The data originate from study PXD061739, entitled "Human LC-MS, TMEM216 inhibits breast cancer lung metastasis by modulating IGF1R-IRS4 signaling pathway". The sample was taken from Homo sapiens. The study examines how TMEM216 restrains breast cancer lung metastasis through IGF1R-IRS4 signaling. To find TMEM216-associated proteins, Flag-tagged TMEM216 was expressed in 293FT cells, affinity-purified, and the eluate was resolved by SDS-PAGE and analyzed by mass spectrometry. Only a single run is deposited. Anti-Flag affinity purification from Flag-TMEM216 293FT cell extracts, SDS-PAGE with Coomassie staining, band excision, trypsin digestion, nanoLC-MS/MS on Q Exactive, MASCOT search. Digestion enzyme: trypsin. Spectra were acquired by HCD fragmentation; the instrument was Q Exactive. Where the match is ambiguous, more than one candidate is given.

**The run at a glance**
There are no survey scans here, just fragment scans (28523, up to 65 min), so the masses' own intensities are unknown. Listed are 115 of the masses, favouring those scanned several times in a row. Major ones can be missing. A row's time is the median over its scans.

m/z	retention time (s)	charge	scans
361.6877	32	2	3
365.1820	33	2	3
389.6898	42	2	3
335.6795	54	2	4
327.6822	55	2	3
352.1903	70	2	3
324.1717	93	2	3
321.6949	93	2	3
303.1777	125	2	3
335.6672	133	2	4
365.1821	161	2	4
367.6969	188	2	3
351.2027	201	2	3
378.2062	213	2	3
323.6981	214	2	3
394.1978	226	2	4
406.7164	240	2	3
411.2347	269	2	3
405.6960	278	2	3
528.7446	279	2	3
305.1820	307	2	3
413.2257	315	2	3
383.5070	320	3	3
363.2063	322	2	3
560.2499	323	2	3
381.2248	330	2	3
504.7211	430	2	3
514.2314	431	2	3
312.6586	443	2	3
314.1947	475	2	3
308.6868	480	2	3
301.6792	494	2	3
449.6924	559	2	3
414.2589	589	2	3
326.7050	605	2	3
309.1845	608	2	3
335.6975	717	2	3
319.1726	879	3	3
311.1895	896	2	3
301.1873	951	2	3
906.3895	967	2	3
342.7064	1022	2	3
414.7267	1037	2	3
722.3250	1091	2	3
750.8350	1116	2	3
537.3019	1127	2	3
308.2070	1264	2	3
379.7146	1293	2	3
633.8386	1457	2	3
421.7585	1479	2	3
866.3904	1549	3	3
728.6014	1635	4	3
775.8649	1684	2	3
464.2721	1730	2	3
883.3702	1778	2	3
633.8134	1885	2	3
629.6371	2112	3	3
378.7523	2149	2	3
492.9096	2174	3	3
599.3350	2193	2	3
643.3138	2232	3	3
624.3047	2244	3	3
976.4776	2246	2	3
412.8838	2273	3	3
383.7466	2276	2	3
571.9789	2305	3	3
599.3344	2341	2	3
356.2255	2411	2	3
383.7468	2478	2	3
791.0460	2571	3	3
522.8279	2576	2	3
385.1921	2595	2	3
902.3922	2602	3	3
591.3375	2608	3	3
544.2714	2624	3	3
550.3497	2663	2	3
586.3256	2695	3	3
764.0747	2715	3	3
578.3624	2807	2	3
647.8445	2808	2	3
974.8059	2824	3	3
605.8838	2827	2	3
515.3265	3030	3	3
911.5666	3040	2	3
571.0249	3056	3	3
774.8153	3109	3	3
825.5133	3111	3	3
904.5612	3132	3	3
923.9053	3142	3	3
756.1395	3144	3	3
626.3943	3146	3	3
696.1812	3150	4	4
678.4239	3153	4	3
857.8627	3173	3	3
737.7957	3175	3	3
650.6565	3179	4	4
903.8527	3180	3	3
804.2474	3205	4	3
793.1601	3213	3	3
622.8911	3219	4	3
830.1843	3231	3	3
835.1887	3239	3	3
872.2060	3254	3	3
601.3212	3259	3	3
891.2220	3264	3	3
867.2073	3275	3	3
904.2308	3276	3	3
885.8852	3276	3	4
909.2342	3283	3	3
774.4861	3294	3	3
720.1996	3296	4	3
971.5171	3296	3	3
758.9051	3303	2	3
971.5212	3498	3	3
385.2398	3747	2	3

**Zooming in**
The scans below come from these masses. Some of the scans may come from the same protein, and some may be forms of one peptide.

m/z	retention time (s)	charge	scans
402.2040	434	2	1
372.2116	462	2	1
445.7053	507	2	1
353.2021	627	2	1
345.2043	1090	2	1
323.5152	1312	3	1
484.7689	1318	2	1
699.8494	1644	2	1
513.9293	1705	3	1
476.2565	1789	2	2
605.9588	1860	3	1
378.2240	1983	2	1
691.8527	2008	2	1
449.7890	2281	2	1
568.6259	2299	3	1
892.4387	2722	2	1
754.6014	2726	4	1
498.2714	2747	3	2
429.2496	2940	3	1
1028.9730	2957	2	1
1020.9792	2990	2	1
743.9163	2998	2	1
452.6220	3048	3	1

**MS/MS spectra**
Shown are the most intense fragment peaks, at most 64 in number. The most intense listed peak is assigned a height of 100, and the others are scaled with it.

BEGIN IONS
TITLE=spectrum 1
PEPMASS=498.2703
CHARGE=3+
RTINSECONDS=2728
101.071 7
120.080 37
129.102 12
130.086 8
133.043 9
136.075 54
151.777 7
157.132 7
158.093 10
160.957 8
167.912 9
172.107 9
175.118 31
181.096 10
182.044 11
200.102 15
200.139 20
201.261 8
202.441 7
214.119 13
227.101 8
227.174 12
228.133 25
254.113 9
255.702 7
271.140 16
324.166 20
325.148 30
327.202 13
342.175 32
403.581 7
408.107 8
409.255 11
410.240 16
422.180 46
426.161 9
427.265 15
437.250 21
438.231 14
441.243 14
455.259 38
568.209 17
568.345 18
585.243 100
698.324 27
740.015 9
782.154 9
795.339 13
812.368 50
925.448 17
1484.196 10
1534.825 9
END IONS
Assigned peaks: 175.12 y1+ | 422.18 y3+ | 585.24 y4+ | 698.32 y5+ | 812.37 y6+ | 925.45 y7+ | 200.10 b2+ | 271.14 b3+ | 342.18 b4+ | 455.26 b5+ | 568.35 b6+ | 158.09 y1-NH3+ | 795.34 y6-NH3+ | 254.11 b3-NH3+ | 324.17 b4-H2O+ | 325.15 b4-NH3+ | 437.25 b5-H2O+ | 438.23 b5-NH3+ | 101.07 a1+ | 172.11 a2+ | 427.27 a5+ | 200.14 int LN-CO | 214.12 int AAA | 227.17 int II | 228.13 int LN | 327.20 int AAAI | 133.04 immonium C(cam) | 136.08 immonium Y
Peptide call: QAAAIILNIYC(+57.02)SR (high)
Source protein: Stalled ribosome sensor GCN1 (GCN1, Q92616)

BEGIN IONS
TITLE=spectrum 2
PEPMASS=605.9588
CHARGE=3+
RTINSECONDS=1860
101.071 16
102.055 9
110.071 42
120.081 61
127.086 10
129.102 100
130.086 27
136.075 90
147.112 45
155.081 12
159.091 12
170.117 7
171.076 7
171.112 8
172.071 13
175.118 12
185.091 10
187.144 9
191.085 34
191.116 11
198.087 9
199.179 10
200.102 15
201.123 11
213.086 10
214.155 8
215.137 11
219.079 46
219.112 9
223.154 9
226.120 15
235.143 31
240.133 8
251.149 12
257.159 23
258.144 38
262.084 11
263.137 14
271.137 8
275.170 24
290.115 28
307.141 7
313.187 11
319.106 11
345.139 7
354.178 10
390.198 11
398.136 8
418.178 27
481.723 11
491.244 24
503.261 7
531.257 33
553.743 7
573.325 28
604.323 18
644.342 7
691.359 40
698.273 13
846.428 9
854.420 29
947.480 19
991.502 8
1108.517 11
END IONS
Assigned peaks: 147.11 y1+ | 275.17 y2+ | 390.20 y3+ | 491.24 y4+ | 604.32 y5+ | 691.36 y6+ | 854.42 y7+ | 219.08 b2+ | 290.12 b3+ | 418.18 b4+ | 531.26 b5+ | 644.34 b6+ | 129.10 y1-H2O+ | 130.09 y1-NH3+ | 257.16 y2-H2O+ | 258.14 y2-NH3+ | 1108.52 y10-CH4SO+ | 155.08 b2-CH4SO+ | 226.12 b3-CH4SO+ | 354.18 b4-CH4SO+ | 191.09 a2+ | 503.26 a5+ | 171.11 int IG | 172.07 int GN | 187.14 int LT-CO | 200.10 int AQ | 201.12 int SL | 215.14 int LT | 262.08 int NM(+15.99) | 271.14 int AAQ | 313.19 int AQI | 319.11 int GNM(+15.99) | 345.14 int TDQ | 398.14 int M(+15.99)YS | 101.07 immonium Q | 136.08 immonium Y
Peptide call: M(+15.99)AAQIIGNM(+15.99)YSLTDQK (high)
Source protein: Stalled ribosome sensor GCN1 (GCN1, Q92616)

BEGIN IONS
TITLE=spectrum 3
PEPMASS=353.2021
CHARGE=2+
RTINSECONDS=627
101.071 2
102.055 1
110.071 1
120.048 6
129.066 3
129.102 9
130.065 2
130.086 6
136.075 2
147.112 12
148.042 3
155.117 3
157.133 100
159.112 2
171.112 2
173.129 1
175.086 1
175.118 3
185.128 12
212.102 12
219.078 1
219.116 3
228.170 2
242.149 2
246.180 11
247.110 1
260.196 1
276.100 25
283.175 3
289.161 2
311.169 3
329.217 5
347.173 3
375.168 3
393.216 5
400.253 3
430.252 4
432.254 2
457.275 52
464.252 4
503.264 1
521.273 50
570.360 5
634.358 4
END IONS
Assigned peaks: 147.11 y1+ | 246.18 y2+ | 393.22 y3+ | 464.25 y4+ | 521.27 y5+ | 634.36 y6+ | 185.13 b2+ | 242.15 b3+ | 129.10 y1-H2O+ | 130.09 y1-NH3+ | 228.17 y2-H2O+ | 329.22 y3-CH4SO+ | 400.25 y4-CH4SO+ | 457.28 y5-CH4SO+ | 570.36 y6-CH4SO+ | 157.13 a2+ | 101.07 int GA-CO | 129.07 int GA | 171.11 int LG | 219.08 int AM(+15.99) | 219.12 int M(+15.99)V-CO | 247.11 int M(+15.99)V | 276.10 int GAM(+15.99) | 375.17 int GAM(+15.99)V
Peptide call: ALGAM(+15.99)VK (high)
Source protein: Stalled ribosome sensor GCN1 (GCN1, Q92616)

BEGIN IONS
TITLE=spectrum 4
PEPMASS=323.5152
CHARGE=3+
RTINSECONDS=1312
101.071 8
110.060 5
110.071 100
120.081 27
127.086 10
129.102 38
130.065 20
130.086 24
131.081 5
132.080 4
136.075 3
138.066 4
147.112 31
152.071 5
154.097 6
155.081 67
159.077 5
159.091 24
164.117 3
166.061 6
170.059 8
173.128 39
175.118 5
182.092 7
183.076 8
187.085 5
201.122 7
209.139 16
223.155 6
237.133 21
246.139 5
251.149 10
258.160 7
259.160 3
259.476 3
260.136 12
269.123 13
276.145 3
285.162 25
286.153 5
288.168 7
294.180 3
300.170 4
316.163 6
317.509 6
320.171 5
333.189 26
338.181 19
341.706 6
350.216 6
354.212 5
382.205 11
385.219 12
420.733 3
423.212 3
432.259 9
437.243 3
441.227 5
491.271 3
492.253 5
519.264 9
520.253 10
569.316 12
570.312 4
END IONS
Assigned peaks: 147.11 y1+ | 333.19 y2+ | 432.26 y3+ | 569.32 y4+ | 285.16 y4++ | 341.71 y5++ | 385.22 y6++ | 420.73 y7++ | 129.10 y1-H2O+ | 130.09 y1-NH3+ | 316.16 y2-NH3+ | 182.09 b2-H2O+ | 183.08 b2-NH3+ | 269.12 b3-H2O+ | 382.21 b4-H2O+ | 519.26 b5-H2O+ | 520.25 b5-NH3+ | 260.14 b5-H2O++ | 101.07 a1+ | 317.51 prec-H2O+++ | 131.08 int AS-CO | 159.08 int AS | 173.13 int SL-CO | 201.12 int SL | 209.14 int HV-CO | 223.16 int LH-CO | 237.13 int HV | 251.15 int LH | 258.16 int VW-CO | 286.15 int VW | 320.17 int SLH-H2O | 338.18 int SLH | 350.22 int LHV | 423.21 int HVW | 110.07 immonium H | 159.09 immonium W
Peptide call: QASLHVWK (high)
Source protein: Stalled ribosome sensor GCN1 (GCN1, Q92616)

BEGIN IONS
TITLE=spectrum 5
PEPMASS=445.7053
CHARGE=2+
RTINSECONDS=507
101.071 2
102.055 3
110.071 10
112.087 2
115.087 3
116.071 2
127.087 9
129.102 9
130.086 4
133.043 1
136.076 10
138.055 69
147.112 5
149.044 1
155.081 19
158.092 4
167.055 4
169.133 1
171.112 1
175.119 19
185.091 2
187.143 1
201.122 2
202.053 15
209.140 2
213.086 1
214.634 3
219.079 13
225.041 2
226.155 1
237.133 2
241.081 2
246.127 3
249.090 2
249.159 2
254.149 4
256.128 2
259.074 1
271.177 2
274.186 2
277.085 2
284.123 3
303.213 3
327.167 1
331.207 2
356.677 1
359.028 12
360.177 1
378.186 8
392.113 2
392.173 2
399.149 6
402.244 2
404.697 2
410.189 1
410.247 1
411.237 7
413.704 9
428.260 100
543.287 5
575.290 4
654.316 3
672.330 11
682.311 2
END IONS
Assigned peaks: 175.12 y1+ | 274.19 y2+ | 331.21 y3+ | 428.26 y4+ | 214.63 y4++ | 543.29 y5+ | 672.33 y6+ | 410.19 y7++ | 219.08 b2+ | 158.09 y1-NH3+ | 410.25 y4-H2O+ | 411.24 y4-NH3+ | 654.32 y6-H2O+ | 378.19 y7-CH4SO++ | 155.08 b2-CH4SO+ | 284.12 b3-CH4SO+ | 399.15 b4-CH4SO+ | 413.70 prec-CH4SO++ | 254.15 int PGV | 392.11 int M(+15.99)ED | 102.06 immonium E | 112.09 immonium R-NH3
Peptide call: AM(+15.99)EDPGVR (high)
Source protein: Stalled ribosome sensor GCN1 (GCN1, Q92616)

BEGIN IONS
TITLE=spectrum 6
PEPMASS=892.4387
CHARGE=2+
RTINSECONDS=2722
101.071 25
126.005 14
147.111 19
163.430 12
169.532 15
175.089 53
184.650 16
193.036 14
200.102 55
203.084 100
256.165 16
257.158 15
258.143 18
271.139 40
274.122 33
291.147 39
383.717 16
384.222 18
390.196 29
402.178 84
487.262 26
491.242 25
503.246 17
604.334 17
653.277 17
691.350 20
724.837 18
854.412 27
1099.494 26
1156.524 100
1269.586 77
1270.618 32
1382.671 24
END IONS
Against scan 2, this peptide measures about 31.99 Da lighter. Shared peaks include scan 2's y1+, y3+, y4+, y5+, y6+ and y7+.
Assigned peaks: 147.11 y1+ | 390.20 y3+ | 491.24 y4+ | 604.33 y5+ | 691.35 y6+ | 854.41 y7+ | 1099.49 y9+ | 1156.52 y10+ | 1269.59 y11+ | 1382.67 y12+ | 203.08 b2+ | 274.12 b3+ | 402.18 b4+ | 257.16 y2-H2O+ | 258.14 y2-NH3+ | 175.09 a2+ | 200.10 int AQ | 271.14 int AAQ | 384.22 int AAQI | 101.07 immonium Q
Peptide call: MAAQIIGNMYSLTDQK (high)
Source protein: Stalled ribosome sensor GCN1 (GCN1, Q92616)

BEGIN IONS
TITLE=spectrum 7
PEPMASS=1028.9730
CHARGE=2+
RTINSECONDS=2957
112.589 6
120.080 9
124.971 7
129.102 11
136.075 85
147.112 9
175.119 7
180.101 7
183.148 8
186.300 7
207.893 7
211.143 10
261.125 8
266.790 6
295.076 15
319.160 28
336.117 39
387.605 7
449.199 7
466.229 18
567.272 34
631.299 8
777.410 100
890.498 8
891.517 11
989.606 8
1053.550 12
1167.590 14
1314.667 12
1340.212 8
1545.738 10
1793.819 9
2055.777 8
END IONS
Assigned peaks: 147.11 y1+ | 319.16 y3+ | 466.23 y4+ | 567.27 y5+ | 777.41 y7+ | 890.50 y8+ | 1053.55 y9+ | 1167.59 y10+ | 1314.67 y11+ | 336.12 b3+ | 449.20 b4+ | 129.10 y1-H2O+ | 183.15 int LP-CO | 211.14 int LP | 261.13 int IM(+15.99) | 295.08 int M(+15.99)M(+15.99) | 120.08 immonium F | 136.08 immonium Y
Peptide call: DGYIM(+15.99)M(+15.99)FNYLPITFGDK (high)
Source protein: Stalled ribosome sensor GCN1 (GCN1, Q92616)

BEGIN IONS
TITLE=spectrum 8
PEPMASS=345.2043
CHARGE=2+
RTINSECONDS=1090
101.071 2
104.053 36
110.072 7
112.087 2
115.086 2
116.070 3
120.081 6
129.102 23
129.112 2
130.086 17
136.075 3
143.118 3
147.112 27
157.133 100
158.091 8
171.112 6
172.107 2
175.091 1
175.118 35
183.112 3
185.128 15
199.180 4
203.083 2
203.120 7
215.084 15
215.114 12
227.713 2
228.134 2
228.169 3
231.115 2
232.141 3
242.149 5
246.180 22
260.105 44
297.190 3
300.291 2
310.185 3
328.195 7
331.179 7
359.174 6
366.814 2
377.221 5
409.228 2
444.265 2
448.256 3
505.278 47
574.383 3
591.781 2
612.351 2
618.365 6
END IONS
Compared with scan 3, the neutral mass is about 16.00 Da lighter. Shared peaks include that scan's b2+, b3+, y1+ and y2+. Moved by the same mass: that scan's y3+ to 377.22, y4+ to 448.26, y5+ to 505.28, y6+ to 618.37.
Assigned peaks: 147.11 y1+ | 246.18 y2+ | 377.22 y3+ | 448.26 y4+ | 505.28 y5+ | 618.37 y6+ | 185.13 b2+ | 242.15 b3+ | 129.10 y1-H2O+ | 130.09 y1-NH3+ | 228.17 y2-H2O+ | 157.13 a2+ | 143.12 int LG-CO | 171.11 int LG | 175.09 int AM-CO | 203.08 int AM | 203.12 int MV-CO | 231.12 int MV | 260.11 int GAM | 359.17 int GAMV | 104.05 immonium M
Peptide call: ALGAMVK (high)
Source protein: Stalled ribosome sensor GCN1 (GCN1, Q92616)

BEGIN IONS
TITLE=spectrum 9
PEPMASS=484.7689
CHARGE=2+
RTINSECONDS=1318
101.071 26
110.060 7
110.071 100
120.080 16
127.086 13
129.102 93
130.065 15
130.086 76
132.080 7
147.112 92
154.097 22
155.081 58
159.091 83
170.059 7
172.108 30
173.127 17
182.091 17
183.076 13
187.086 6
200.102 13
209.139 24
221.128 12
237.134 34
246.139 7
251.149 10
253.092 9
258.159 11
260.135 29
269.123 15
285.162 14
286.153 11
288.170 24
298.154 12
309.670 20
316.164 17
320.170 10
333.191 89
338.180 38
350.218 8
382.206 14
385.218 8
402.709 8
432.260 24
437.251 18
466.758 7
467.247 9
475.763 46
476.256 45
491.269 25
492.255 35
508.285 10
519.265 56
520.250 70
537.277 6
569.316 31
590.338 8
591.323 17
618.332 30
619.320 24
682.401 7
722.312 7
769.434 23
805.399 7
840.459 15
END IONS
The same neutral mass as scan 4, at another charge and at about the same time. The peaks in common include scan 4's y1+, y2+, y3+, y4+, y4++ and y6++.
Assigned peaks: 147.11 y1+ | 333.19 y2+ | 432.26 y3+ | 569.32 y4+ | 285.16 y4++ | 682.40 y5+ | 769.43 y6+ | 385.22 y6++ | 840.46 y7+ | 200.10 b2+ | 537.28 b5+ | 129.10 y1-H2O+ | 130.09 y1-NH3+ | 316.16 y2-NH3+ | 182.09 b2-H2O+ | 183.08 b2-NH3+ | 269.12 b3-H2O+ | 382.21 b4-H2O+ | 519.27 b5-H2O+ | 520.25 b5-NH3+ | 260.14 b5-H2O++ | 618.33 b6-H2O+ | 619.32 b6-NH3+ | 309.67 b6-H2O++ | 805.40 b7-NH3+ | 402.71 b7-H2O++ | 101.07 a1+ | 172.11 a2+ | 475.76 prec-H2O++ | 476.26 prec-NH3++ | 209.14 int HV-CO | 237.13 int HV | 251.15 int LH | 258.16 int VW-CO | 286.15 int VW | 320.17 int SLH-H2O | 338.18 int SLH | 350.22 int LHV | 437.25 int SLHV | 110.07 immonium H | 159.09 immonium W
Peptide call: QASLHVWK (high)
Source protein: Stalled ribosome sensor GCN1 (GCN1, Q92616)

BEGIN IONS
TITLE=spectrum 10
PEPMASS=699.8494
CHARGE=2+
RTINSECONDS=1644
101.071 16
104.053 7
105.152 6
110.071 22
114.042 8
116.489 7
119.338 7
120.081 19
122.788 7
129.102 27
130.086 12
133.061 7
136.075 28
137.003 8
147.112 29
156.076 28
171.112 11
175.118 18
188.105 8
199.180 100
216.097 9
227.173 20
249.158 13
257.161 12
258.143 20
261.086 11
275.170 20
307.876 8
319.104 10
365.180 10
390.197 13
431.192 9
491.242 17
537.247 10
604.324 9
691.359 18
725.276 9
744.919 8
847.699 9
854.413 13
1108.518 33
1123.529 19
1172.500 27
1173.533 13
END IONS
Compared with scan 2, the neutral mass is about 417.17 Da lighter. Recurring here: scan 2's y1+, y2+, y3+, y4+, y5+, y6+ and y7+. Moved by the same mass: that scan's b6+ to 227.17 (b2+ here).
Assigned peaks: 147.11 y1+ | 275.17 y2+ | 390.20 y3+ | 491.24 y4+ | 604.32 y5+ | 691.36 y6+ | 854.41 y7+ | 1172.50 y10+ | 227.17 b2+ | 129.10 y1-H2O+ | 130.09 y1-NH3+ | 257.16 y2-H2O+ | 258.14 y2-NH3+ | 1108.52 y10-CH4SO+ | 199.18 a2+ | 171.11 int IG | 319.10 int GNM(+15.99) | 101.07 immonium Q | 104.05 immonium M | 136.08 immonium Y
Peptide call: IIGNM(+15.99)YSLTDQK (high)
Source protein: Stalled ribosome sensor GCN1 (GCN1, Q92616)

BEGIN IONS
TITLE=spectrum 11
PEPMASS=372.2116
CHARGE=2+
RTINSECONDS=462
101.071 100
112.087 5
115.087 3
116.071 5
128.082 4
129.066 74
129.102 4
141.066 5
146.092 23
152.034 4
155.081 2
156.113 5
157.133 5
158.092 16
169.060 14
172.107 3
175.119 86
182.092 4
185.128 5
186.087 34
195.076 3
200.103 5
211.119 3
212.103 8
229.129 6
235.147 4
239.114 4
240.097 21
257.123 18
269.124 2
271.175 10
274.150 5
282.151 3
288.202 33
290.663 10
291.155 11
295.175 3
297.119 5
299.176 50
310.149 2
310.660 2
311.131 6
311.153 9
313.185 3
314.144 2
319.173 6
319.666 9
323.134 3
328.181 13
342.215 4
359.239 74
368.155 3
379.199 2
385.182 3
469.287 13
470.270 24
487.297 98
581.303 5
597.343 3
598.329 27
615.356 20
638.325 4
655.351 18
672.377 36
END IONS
Assigned peaks: 175.12 y1+ | 288.20 y2+ | 359.24 y3+ | 487.30 y4+ | 615.36 y5+ | 672.38 y6+ | 129.07 b2+ | 257.12 b3+ | 385.18 b4+ | 158.09 y1-NH3+ | 271.18 y2-NH3+ | 342.22 y3-NH3+ | 469.29 y4-H2O+ | 470.27 y4-NH3+ | 598.33 y5-NH3+ | 655.35 y6-NH3+ | 328.18 y6-NH3++ | 239.11 b3-H2O+ | 240.10 b3-NH3+ | 368.16 b4-NH3+ | 101.07 a2+ | 229.13 a3+ | 157.13 int AL-CO | 172.11 int QA-CO | 185.13 int AL | 186.09 int GQ | 200.10 int QA | 313.19 int QAL | 314.14 int GQQ | 112.09 immonium R-NH3
Peptide call: AGQQALR (high)
Source protein: Stalled ribosome sensor GCN1 (GCN1, Q92616)

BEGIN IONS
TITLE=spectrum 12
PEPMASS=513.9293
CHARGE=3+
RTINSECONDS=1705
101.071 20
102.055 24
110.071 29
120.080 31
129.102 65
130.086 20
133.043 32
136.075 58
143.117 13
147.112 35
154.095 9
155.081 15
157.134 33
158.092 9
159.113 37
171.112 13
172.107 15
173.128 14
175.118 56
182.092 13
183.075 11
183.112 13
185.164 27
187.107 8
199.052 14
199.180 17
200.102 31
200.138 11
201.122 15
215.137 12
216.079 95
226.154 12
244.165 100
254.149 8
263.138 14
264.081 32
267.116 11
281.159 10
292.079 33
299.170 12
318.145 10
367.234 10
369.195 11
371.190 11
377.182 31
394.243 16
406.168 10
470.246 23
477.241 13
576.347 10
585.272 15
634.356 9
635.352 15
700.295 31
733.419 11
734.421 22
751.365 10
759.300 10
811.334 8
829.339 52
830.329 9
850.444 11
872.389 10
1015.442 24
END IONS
Assigned peaks: 175.12 y1+ | 369.20 y3+ | 470.25 y4+ | 585.27 y5+ | 700.30 y6+ | 829.34 y7+ | 1015.44 y9+ | 200.10 b2+ | 299.17 b3+ | 158.09 y1-NH3+ | 811.33 y7-H2O+ | 406.17 y7-H2O++ | 182.09 b2-H2O+ | 183.08 b2-NH3+ | 281.16 b3-H2O+ | 394.24 b4-H2O+ | 101.07 a1+ | 172.11 a2+ | 102.06 immonium E | 110.07 immonium H
Peptide call: QAVILSVEDDTGHR (high)
Source protein: Stalled ribosome sensor GCN1 (GCN1, Q92616)

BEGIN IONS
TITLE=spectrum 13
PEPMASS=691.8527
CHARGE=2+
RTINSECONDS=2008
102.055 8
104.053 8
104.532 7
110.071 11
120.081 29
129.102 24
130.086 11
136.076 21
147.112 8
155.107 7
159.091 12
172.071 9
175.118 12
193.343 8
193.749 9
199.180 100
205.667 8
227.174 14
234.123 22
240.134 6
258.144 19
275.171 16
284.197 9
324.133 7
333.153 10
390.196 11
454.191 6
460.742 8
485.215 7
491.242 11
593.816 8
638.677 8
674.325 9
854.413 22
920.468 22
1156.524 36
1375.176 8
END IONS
Relative to scan 10, the neutral mass is about 15.99 Da lighter. Shared peaks include that scan's b2+, y1+, y2+, y3+, y4+ and y7+. Shifted by that mass: that scan's y10+ to 1156.52.
Assigned peaks: 147.11 y1+ | 275.17 y2+ | 390.20 y3+ | 491.24 y4+ | 854.41 y7+ | 1156.52 y10+ | 227.17 b2+ | 284.20 b3+ | 129.10 y1-H2O+ | 130.09 y1-NH3+ | 258.14 y2-NH3+ | 674.33 b6-H2O+ | 199.18 a2+ | 172.07 int GN | 104.05 immonium M | 136.08 immonium Y
Peptide call: IIGNMYSLTDQK (high)
Source protein: Stalled ribosome sensor GCN1 (GCN1, Q92616)

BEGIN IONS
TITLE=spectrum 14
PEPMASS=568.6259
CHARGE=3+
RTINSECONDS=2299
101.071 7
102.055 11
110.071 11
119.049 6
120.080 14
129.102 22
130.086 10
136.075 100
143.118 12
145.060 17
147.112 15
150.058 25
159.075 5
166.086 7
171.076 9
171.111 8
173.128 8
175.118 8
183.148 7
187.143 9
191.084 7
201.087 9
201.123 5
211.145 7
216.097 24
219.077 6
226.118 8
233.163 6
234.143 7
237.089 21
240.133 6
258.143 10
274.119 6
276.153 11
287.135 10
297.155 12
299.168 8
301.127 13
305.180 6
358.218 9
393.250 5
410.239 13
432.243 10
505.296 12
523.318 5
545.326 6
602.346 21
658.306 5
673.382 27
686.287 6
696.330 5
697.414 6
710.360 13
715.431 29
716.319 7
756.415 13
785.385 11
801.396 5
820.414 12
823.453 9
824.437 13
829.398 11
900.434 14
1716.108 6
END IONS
Assigned peaks: 147.11 y1+ | 276.15 y2+ | 432.24 y4+ | 545.33 y5+ | 602.35 y6+ | 673.38 y7+ | 820.41 y8+ | 145.06 b2+ | 216.10 b3+ | 287.14 b4+ | 785.39 b9+ | 129.10 y1-H2O+ | 130.09 y1-NH3+ | 258.14 y2-H2O+ | 756.42 y8-CH4SO+ | 299.17 int QGL | 101.07 immonium Q | 102.06 immonium E
Peptide call: SGAAQGLAEVM(+15.99)AGLGVEK (high)
Source protein: Stalled ribosome sensor GCN1 (GCN1, Q92616)
Another precursor seems to contribute: YHPQALIYPLTVASK/3 at m/z 567.65, with 234.14 y2+ | 301.13 b2+ | 305.18 y3+ | 505.30 y5+ | 710.36 b6+ | 715.43 y7+

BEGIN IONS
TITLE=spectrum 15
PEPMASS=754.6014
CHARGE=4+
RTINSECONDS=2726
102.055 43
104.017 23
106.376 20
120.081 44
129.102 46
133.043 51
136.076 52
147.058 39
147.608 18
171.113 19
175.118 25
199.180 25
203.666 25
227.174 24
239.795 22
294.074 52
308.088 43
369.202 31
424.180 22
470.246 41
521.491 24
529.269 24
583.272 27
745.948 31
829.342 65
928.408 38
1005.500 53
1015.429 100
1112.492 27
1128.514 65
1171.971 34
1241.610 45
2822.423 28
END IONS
Assigned peaks: 175.12 y1+ | 369.20 y3+ | 470.25 y4+ | 829.34 y7+ | 928.41 y8+ | 1128.51 y10+ | 1241.61 y11+ | 171.11 b2+ | 1112.49 b10-H2O+ | 583.27 int PDEQL | 102.06 immonium E | 133.04 immonium C(cam)
Peptide call: LGTPDEQLEM(+15.99)ANC(+57.02)QAVILSVEDDTGHR with an M+1 precursor (fairly high)
Source protein: Stalled ribosome sensor GCN1 (GCN1, Q92616)

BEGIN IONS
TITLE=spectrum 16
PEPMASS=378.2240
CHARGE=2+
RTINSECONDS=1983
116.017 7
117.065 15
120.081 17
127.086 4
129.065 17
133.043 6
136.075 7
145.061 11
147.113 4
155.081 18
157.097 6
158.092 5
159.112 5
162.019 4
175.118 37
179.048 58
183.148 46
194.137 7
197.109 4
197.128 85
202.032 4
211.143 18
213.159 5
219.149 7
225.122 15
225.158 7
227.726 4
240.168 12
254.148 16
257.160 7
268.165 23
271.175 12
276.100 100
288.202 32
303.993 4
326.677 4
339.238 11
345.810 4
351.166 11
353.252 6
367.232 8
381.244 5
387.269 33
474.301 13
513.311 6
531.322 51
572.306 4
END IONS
Assigned peaks: 175.12 y1+ | 288.20 y2+ | 387.27 y3+ | 474.30 y4+ | 531.32 y5+ | 225.12 b2+ | 158.09 y1-NH3+ | 271.18 y2-NH3+ | 513.31 y5-H2O+ | 257.16 y5-H2O++ | 351.17 b4-H2O+ | 197.13 a2+ | 254.15 a3+ | 117.07 int GS-CO | 145.06 int GS | 213.16 int VI
Peptide call: (-17.03)-QIGSVIR (high)
Source protein: Stalled ribosome sensor GCN1 (GCN1, Q92616)

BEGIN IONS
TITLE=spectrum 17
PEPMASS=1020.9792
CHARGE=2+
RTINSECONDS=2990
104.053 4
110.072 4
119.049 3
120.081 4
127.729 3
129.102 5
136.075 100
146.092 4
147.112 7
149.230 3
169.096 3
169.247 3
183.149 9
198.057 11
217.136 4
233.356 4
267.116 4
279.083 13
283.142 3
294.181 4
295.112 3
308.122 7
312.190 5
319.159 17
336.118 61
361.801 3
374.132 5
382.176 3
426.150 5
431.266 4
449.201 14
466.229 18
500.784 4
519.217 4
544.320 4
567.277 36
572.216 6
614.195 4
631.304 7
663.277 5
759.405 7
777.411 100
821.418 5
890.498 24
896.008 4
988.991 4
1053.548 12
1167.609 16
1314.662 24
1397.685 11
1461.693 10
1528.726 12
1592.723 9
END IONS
Relative to scan 7, this peptide measures about 15.99 Da lighter. Shared peaks include scan 7's y3+, y4+, y5+, y7+, y8+, y9+, y10+ and y11+.
Assigned peaks: 147.11 y1+ | 319.16 y3+ | 466.23 y4+ | 567.28 y5+ | 777.41 y7+ | 890.50 y8+ | 1053.55 y9+ | 1167.61 y10+ | 1314.66 y11+ | 1461.69 y12+ | 1592.72 y13+ | 336.12 b3+ | 449.20 b4+ | 129.10 y1-H2O+ | 759.41 y7-H2O+ | 663.28 b6-CH4SO+ | 308.12 a3+ | 267.12 int M(+15.99)F-CO | 279.08 int MM(+15.99) | 294.18 int PIT-H2O | 295.11 int M(+15.99)F | 312.19 int PIT | 426.15 int MM(+15.99)F | 572.22 int M(+15.99)FNY | 631.30 int PITFGD | 104.05 immonium M | 120.08 immonium F | 136.08 immonium Y
Peptide call: DGYIMM(+15.99)FNYLPITFGDK (high)
Source protein: Stalled ribosome sensor GCN1 (GCN1, Q92616)

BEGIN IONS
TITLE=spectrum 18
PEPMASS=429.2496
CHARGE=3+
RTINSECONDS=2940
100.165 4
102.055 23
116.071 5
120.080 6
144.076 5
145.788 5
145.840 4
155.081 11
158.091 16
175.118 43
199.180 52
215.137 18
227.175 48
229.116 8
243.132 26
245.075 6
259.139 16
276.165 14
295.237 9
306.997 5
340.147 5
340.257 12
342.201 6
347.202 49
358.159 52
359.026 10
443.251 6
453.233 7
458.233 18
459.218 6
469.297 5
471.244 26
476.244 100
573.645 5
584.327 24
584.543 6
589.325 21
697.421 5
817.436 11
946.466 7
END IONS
Assigned peaks: 175.12 y1+ | 276.17 y2+ | 347.20 y3+ | 476.24 y4+ | 589.33 y5+ | 817.44 y7+ | 227.18 b2+ | 340.26 b3+ | 469.30 b4+ | 584.33 b5+ | 158.09 y1-NH3+ | 259.14 y2-NH3+ | 458.23 y4-H2O+ | 459.22 y4-NH3+ | 199.18 a2+ | 215.14 int IE-CO | 229.12 int DL | 243.13 int IE | 245.08 int ED | 340.15 int IED-H2O | 342.20 int DLL | 358.16 int IED | 471.24 int IIED | 102.06 immonium E
Peptide call: IIIEDLLEATR (high)
Source protein: Stalled ribosome sensor GCN1 (GCN1, Q92616)

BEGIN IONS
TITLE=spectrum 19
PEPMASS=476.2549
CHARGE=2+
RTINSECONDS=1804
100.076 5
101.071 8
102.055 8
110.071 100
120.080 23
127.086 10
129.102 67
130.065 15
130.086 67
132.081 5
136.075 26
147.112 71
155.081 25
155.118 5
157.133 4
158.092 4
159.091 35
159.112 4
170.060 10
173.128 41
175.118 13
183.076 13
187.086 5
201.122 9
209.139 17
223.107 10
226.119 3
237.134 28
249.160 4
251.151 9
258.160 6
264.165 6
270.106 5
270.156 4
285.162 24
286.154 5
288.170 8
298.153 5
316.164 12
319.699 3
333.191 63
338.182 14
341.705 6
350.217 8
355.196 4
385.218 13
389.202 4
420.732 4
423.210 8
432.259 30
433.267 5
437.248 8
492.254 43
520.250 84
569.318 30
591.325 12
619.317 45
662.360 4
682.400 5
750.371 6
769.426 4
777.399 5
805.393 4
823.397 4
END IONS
Against scan 9, the neutral mass is about 17.03 Da lighter. Recurring here: scan 9's y1+, y2+, y3+, y4+, y4++, y5+, y6+ and y6++. Moved by the same mass: scan 9's b2+ to 183.08, b5+ to 520.25.
Assigned peaks: 147.11 y1+ | 333.19 y2+ | 432.26 y3+ | 569.32 y4+ | 285.16 y4++ | 682.40 y5+ | 341.71 y5++ | 769.43 y6+ | 385.22 y6++ | 183.08 b2+ | 270.11 b3+ | 520.25 b5+ | 619.32 b6+ | 805.39 b7+ | 129.10 y1-H2O+ | 130.09 y1-NH3+ | 316.16 y2-NH3+ | 155.08 a2+ | 492.25 a5+ | 591.33 a6+ | 777.40 a7+ | 173.13 int SL-CO | 201.12 int SL | 209.14 int HV-CO | 237.13 int HV | 251.15 int LH | 258.16 int VW-CO | 286.15 int VW | 338.18 int SLH | 350.22 int LHV | 423.21 int HVW | 437.25 int SLHV | 101.07 immonium Q | 110.07 immonium H | 159.09 immonium W
Peptide call: (-17.03)-QASLHVWK (high)
Source protein: Stalled ribosome sensor GCN1 (GCN1, Q92616)

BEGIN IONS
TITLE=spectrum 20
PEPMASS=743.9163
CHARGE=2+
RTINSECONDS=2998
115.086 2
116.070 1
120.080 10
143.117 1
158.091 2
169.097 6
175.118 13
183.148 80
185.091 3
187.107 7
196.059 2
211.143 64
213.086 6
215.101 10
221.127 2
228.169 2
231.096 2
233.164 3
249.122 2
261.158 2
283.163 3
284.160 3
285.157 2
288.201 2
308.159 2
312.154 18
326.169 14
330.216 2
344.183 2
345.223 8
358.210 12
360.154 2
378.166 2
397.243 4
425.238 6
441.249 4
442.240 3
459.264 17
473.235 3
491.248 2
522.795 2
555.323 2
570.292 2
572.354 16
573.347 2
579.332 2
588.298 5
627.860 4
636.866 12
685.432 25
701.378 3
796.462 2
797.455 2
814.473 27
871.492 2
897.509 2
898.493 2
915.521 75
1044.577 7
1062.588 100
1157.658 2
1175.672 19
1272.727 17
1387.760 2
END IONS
Assigned peaks: 175.12 y1+ | 288.20 y2+ | 345.22 y3+ | 459.26 y4+ | 572.35 y5+ | 685.43 y6+ | 814.47 y7+ | 915.52 y8+ | 1062.59 y9+ | 1175.67 y10+ | 1272.73 y11+ | 636.87 y11++ | 1387.76 y12+ | 215.10 b2+ | 312.15 b3+ | 425.24 b4+ | 158.09 y1-NH3+ | 442.24 y4-NH3+ | 555.32 y5-NH3+ | 796.46 y7-H2O+ | 797.46 y7-NH3+ | 897.51 y8-H2O+ | 898.49 y8-NH3+ | 1044.58 y9-H2O+ | 522.80 y9-H2O++ | 1157.66 y10-H2O+ | 579.33 y10-H2O++ | 627.86 y11-H2O++ | 187.11 a2+ | 284.16 a3+ | 397.24 a4+ | 183.15 int PL-CO | 185.09 int DP-CO | 211.14 int PL | 213.09 int DP | 221.13 int FT-CO | 231.10 int TE | 233.16 int LF-CO | 249.12 int FT | 261.16 int LF | 326.17 int DPL | 344.18 int TEL | 358.21 int PLF | 360.15 int FTE-H2O | 378.17 int FTE | 473.24 int DPLF | 491.25 int LFTE | 588.30 int PLFTE | 701.38 int PLFTEL | 120.08 immonium F
Peptide call: VDPLFTELLNGIR (high)
Source protein: Stalled ribosome sensor GCN1 (GCN1, Q92616)

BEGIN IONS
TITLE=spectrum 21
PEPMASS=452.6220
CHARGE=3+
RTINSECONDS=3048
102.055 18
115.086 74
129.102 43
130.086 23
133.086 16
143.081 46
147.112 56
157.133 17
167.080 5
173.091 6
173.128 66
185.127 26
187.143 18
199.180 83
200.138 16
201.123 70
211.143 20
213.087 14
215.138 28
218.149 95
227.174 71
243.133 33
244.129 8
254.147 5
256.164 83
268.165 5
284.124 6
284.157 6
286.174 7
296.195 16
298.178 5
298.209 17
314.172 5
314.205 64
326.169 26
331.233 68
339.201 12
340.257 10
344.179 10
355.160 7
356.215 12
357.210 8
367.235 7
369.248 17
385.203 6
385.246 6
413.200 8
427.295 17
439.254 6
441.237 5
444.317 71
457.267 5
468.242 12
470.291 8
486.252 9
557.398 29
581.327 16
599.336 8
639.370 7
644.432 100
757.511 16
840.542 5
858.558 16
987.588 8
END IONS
Assigned peaks: 147.11 y1+ | 218.15 y2+ | 331.23 y3+ | 444.32 y4+ | 557.40 y5+ | 644.43 y6+ | 757.51 y7+ | 858.56 y8+ | 143.08 b2+ | 256.16 b3+ | 369.25 b4+ | 599.34 b6+ | 129.10 y1-H2O+ | 130.09 y1-NH3+ | 200.14 y2-H2O+ | 201.12 y2-NH3+ | 314.21 y3-NH3+ | 581.33 b6-H2O+ | 115.09 a2+ | 157.13 int AL-CO | 185.13 int AL | 187.14 int TL-CO | 199.18 int LL-CO | 215.14 int TL | 227.17 int LL | 243.13 int LE | 298.21 int ALL | 326.17 int LET-H2O | 340.26 int LLL | 344.18 int LET | 356.22 int LLE | 457.27 int LLET | 102.06 immonium E
Peptide call: AALLETLSLLLAK (high)
Source protein: Stalled ribosome sensor GCN1 (GCN1, Q92616)

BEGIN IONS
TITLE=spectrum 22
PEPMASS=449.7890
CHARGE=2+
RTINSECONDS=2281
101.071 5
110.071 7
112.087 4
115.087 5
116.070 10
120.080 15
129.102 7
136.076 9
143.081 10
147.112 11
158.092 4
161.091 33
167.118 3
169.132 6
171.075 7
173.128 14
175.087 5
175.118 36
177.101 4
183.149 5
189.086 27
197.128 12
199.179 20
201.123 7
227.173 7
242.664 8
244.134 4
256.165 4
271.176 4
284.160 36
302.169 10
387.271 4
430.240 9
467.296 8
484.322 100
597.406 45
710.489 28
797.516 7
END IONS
Assigned peaks: 175.12 y1+ | 387.27 y3+ | 484.32 y4+ | 242.66 y4++ | 597.41 y5+ | 710.49 y6+ | 797.52 y7+ | 189.09 b2+ | 302.17 b3+ | 158.09 y1-NH3+ | 271.18 y2-NH3+ | 467.30 y4-NH3+ | 171.08 b2-H2O+ | 284.16 b3-H2O+ | 161.09 a2+ | 169.13 int PV-CO | 173.13 int SI-CO | 197.13 int PV | 199.18 int IL-CO | 201.12 int SI | 227.17 int IL | 112.09 immonium R-NH3
Peptide call: TSILPVLR (high)
Source protein: Stalled ribosome sensor GCN1 (GCN1, Q92616)

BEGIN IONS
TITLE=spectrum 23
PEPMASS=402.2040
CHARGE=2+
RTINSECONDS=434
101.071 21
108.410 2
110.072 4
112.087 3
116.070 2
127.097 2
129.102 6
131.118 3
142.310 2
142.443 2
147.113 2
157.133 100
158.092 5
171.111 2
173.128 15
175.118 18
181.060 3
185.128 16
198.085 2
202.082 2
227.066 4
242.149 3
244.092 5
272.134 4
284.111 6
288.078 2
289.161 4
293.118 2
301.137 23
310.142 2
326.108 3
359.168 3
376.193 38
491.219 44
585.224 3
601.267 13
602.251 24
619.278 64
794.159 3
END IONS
Assigned peaks: 175.12 y1+ | 289.16 y2+ | 376.19 y3+ | 491.22 y4+ | 619.28 y5+ | 310.14 y5++ | 185.13 b2+ | 158.09 y1-NH3+ | 272.13 y2-NH3+ | 359.17 y3-NH3+ | 601.27 y5-H2O+ | 602.25 y5-NH3+ | 301.14 y5-H2O++ | 157.13 a2+ | 202.08 int SN | 242.15 int LQ | 244.09 int QD | 101.07 immonium Q | 112.09 immonium R-NH3
Peptide call: ALQDSNR (high)
Source protein: Stalled ribosome sensor GCN1 (GCN1, Q92616)

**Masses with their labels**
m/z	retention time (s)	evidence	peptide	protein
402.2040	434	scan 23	ALQDSNR	GCN1
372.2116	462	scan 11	AGQQALR	GCN1
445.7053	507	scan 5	AM(+15.99)EDPGVR	GCN1
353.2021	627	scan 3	ALGAM(+15.99)VK	GCN1
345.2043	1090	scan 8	ALGAMVK	GCN1
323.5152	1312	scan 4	QASLHVWK	GCN1
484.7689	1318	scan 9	QASLHVWK	GCN1
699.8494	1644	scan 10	IIGNM(+15.99)YSLTDQK	GCN1
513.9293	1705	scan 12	QAVILSVEDDTGHR	GCN1
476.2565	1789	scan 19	(-17.03)-QASLHVWK	GCN1
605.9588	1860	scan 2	M(+15.99)AAQIIGNM(+15.99)YSLTDQK	GCN1
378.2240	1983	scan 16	(-17.03)-QIGSVIR	GCN1
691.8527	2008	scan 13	IIGNMYSLTDQK	GCN1
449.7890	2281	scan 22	TSILPVLR	GCN1
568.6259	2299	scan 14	SGAAQGLAEVM(+15.99)AGLGVEK	GCN1
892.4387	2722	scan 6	MAAQIIGNMYSLTDQK	GCN1
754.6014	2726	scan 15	LGTPDEQLEM(+15.99)ANC(+57.02)QAVILSVEDDTGHR with an M+1 precursor	GCN1
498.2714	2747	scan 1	QAAAIILNIYC(+57.02)SR	GCN1
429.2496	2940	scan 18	IIIEDLLEATR	GCN1
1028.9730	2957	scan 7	DGYIM(+15.99)M(+15.99)FNYLPITFGDK	GCN1
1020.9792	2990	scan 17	DGYIMM(+15.99)FNYLPITFGDK	GCN1
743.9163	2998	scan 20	VDPLFTELLNGIR	GCN1
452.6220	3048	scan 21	AALLETLSLLLAK	GCN1

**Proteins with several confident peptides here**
- Scans 1, 2, 3, 4, 5, 6, 7, 8, 9, 10, 11, 12, 13, 14, 15, 16, 17, 18, 19, 20, 21, 22 and 23: 17 peptides of Stalled ribosome sensor GCN1 (GCN1, Q92616). These scans cover residues 1557-1570, 1634-1649, 1680-1686, 1714-1731, 1754-1770, 1902-1909, 2124-2161, 2169-2181, 2262-2269, 2324-2336, 2355-2361 and 2381-2401 of its 2671 residues.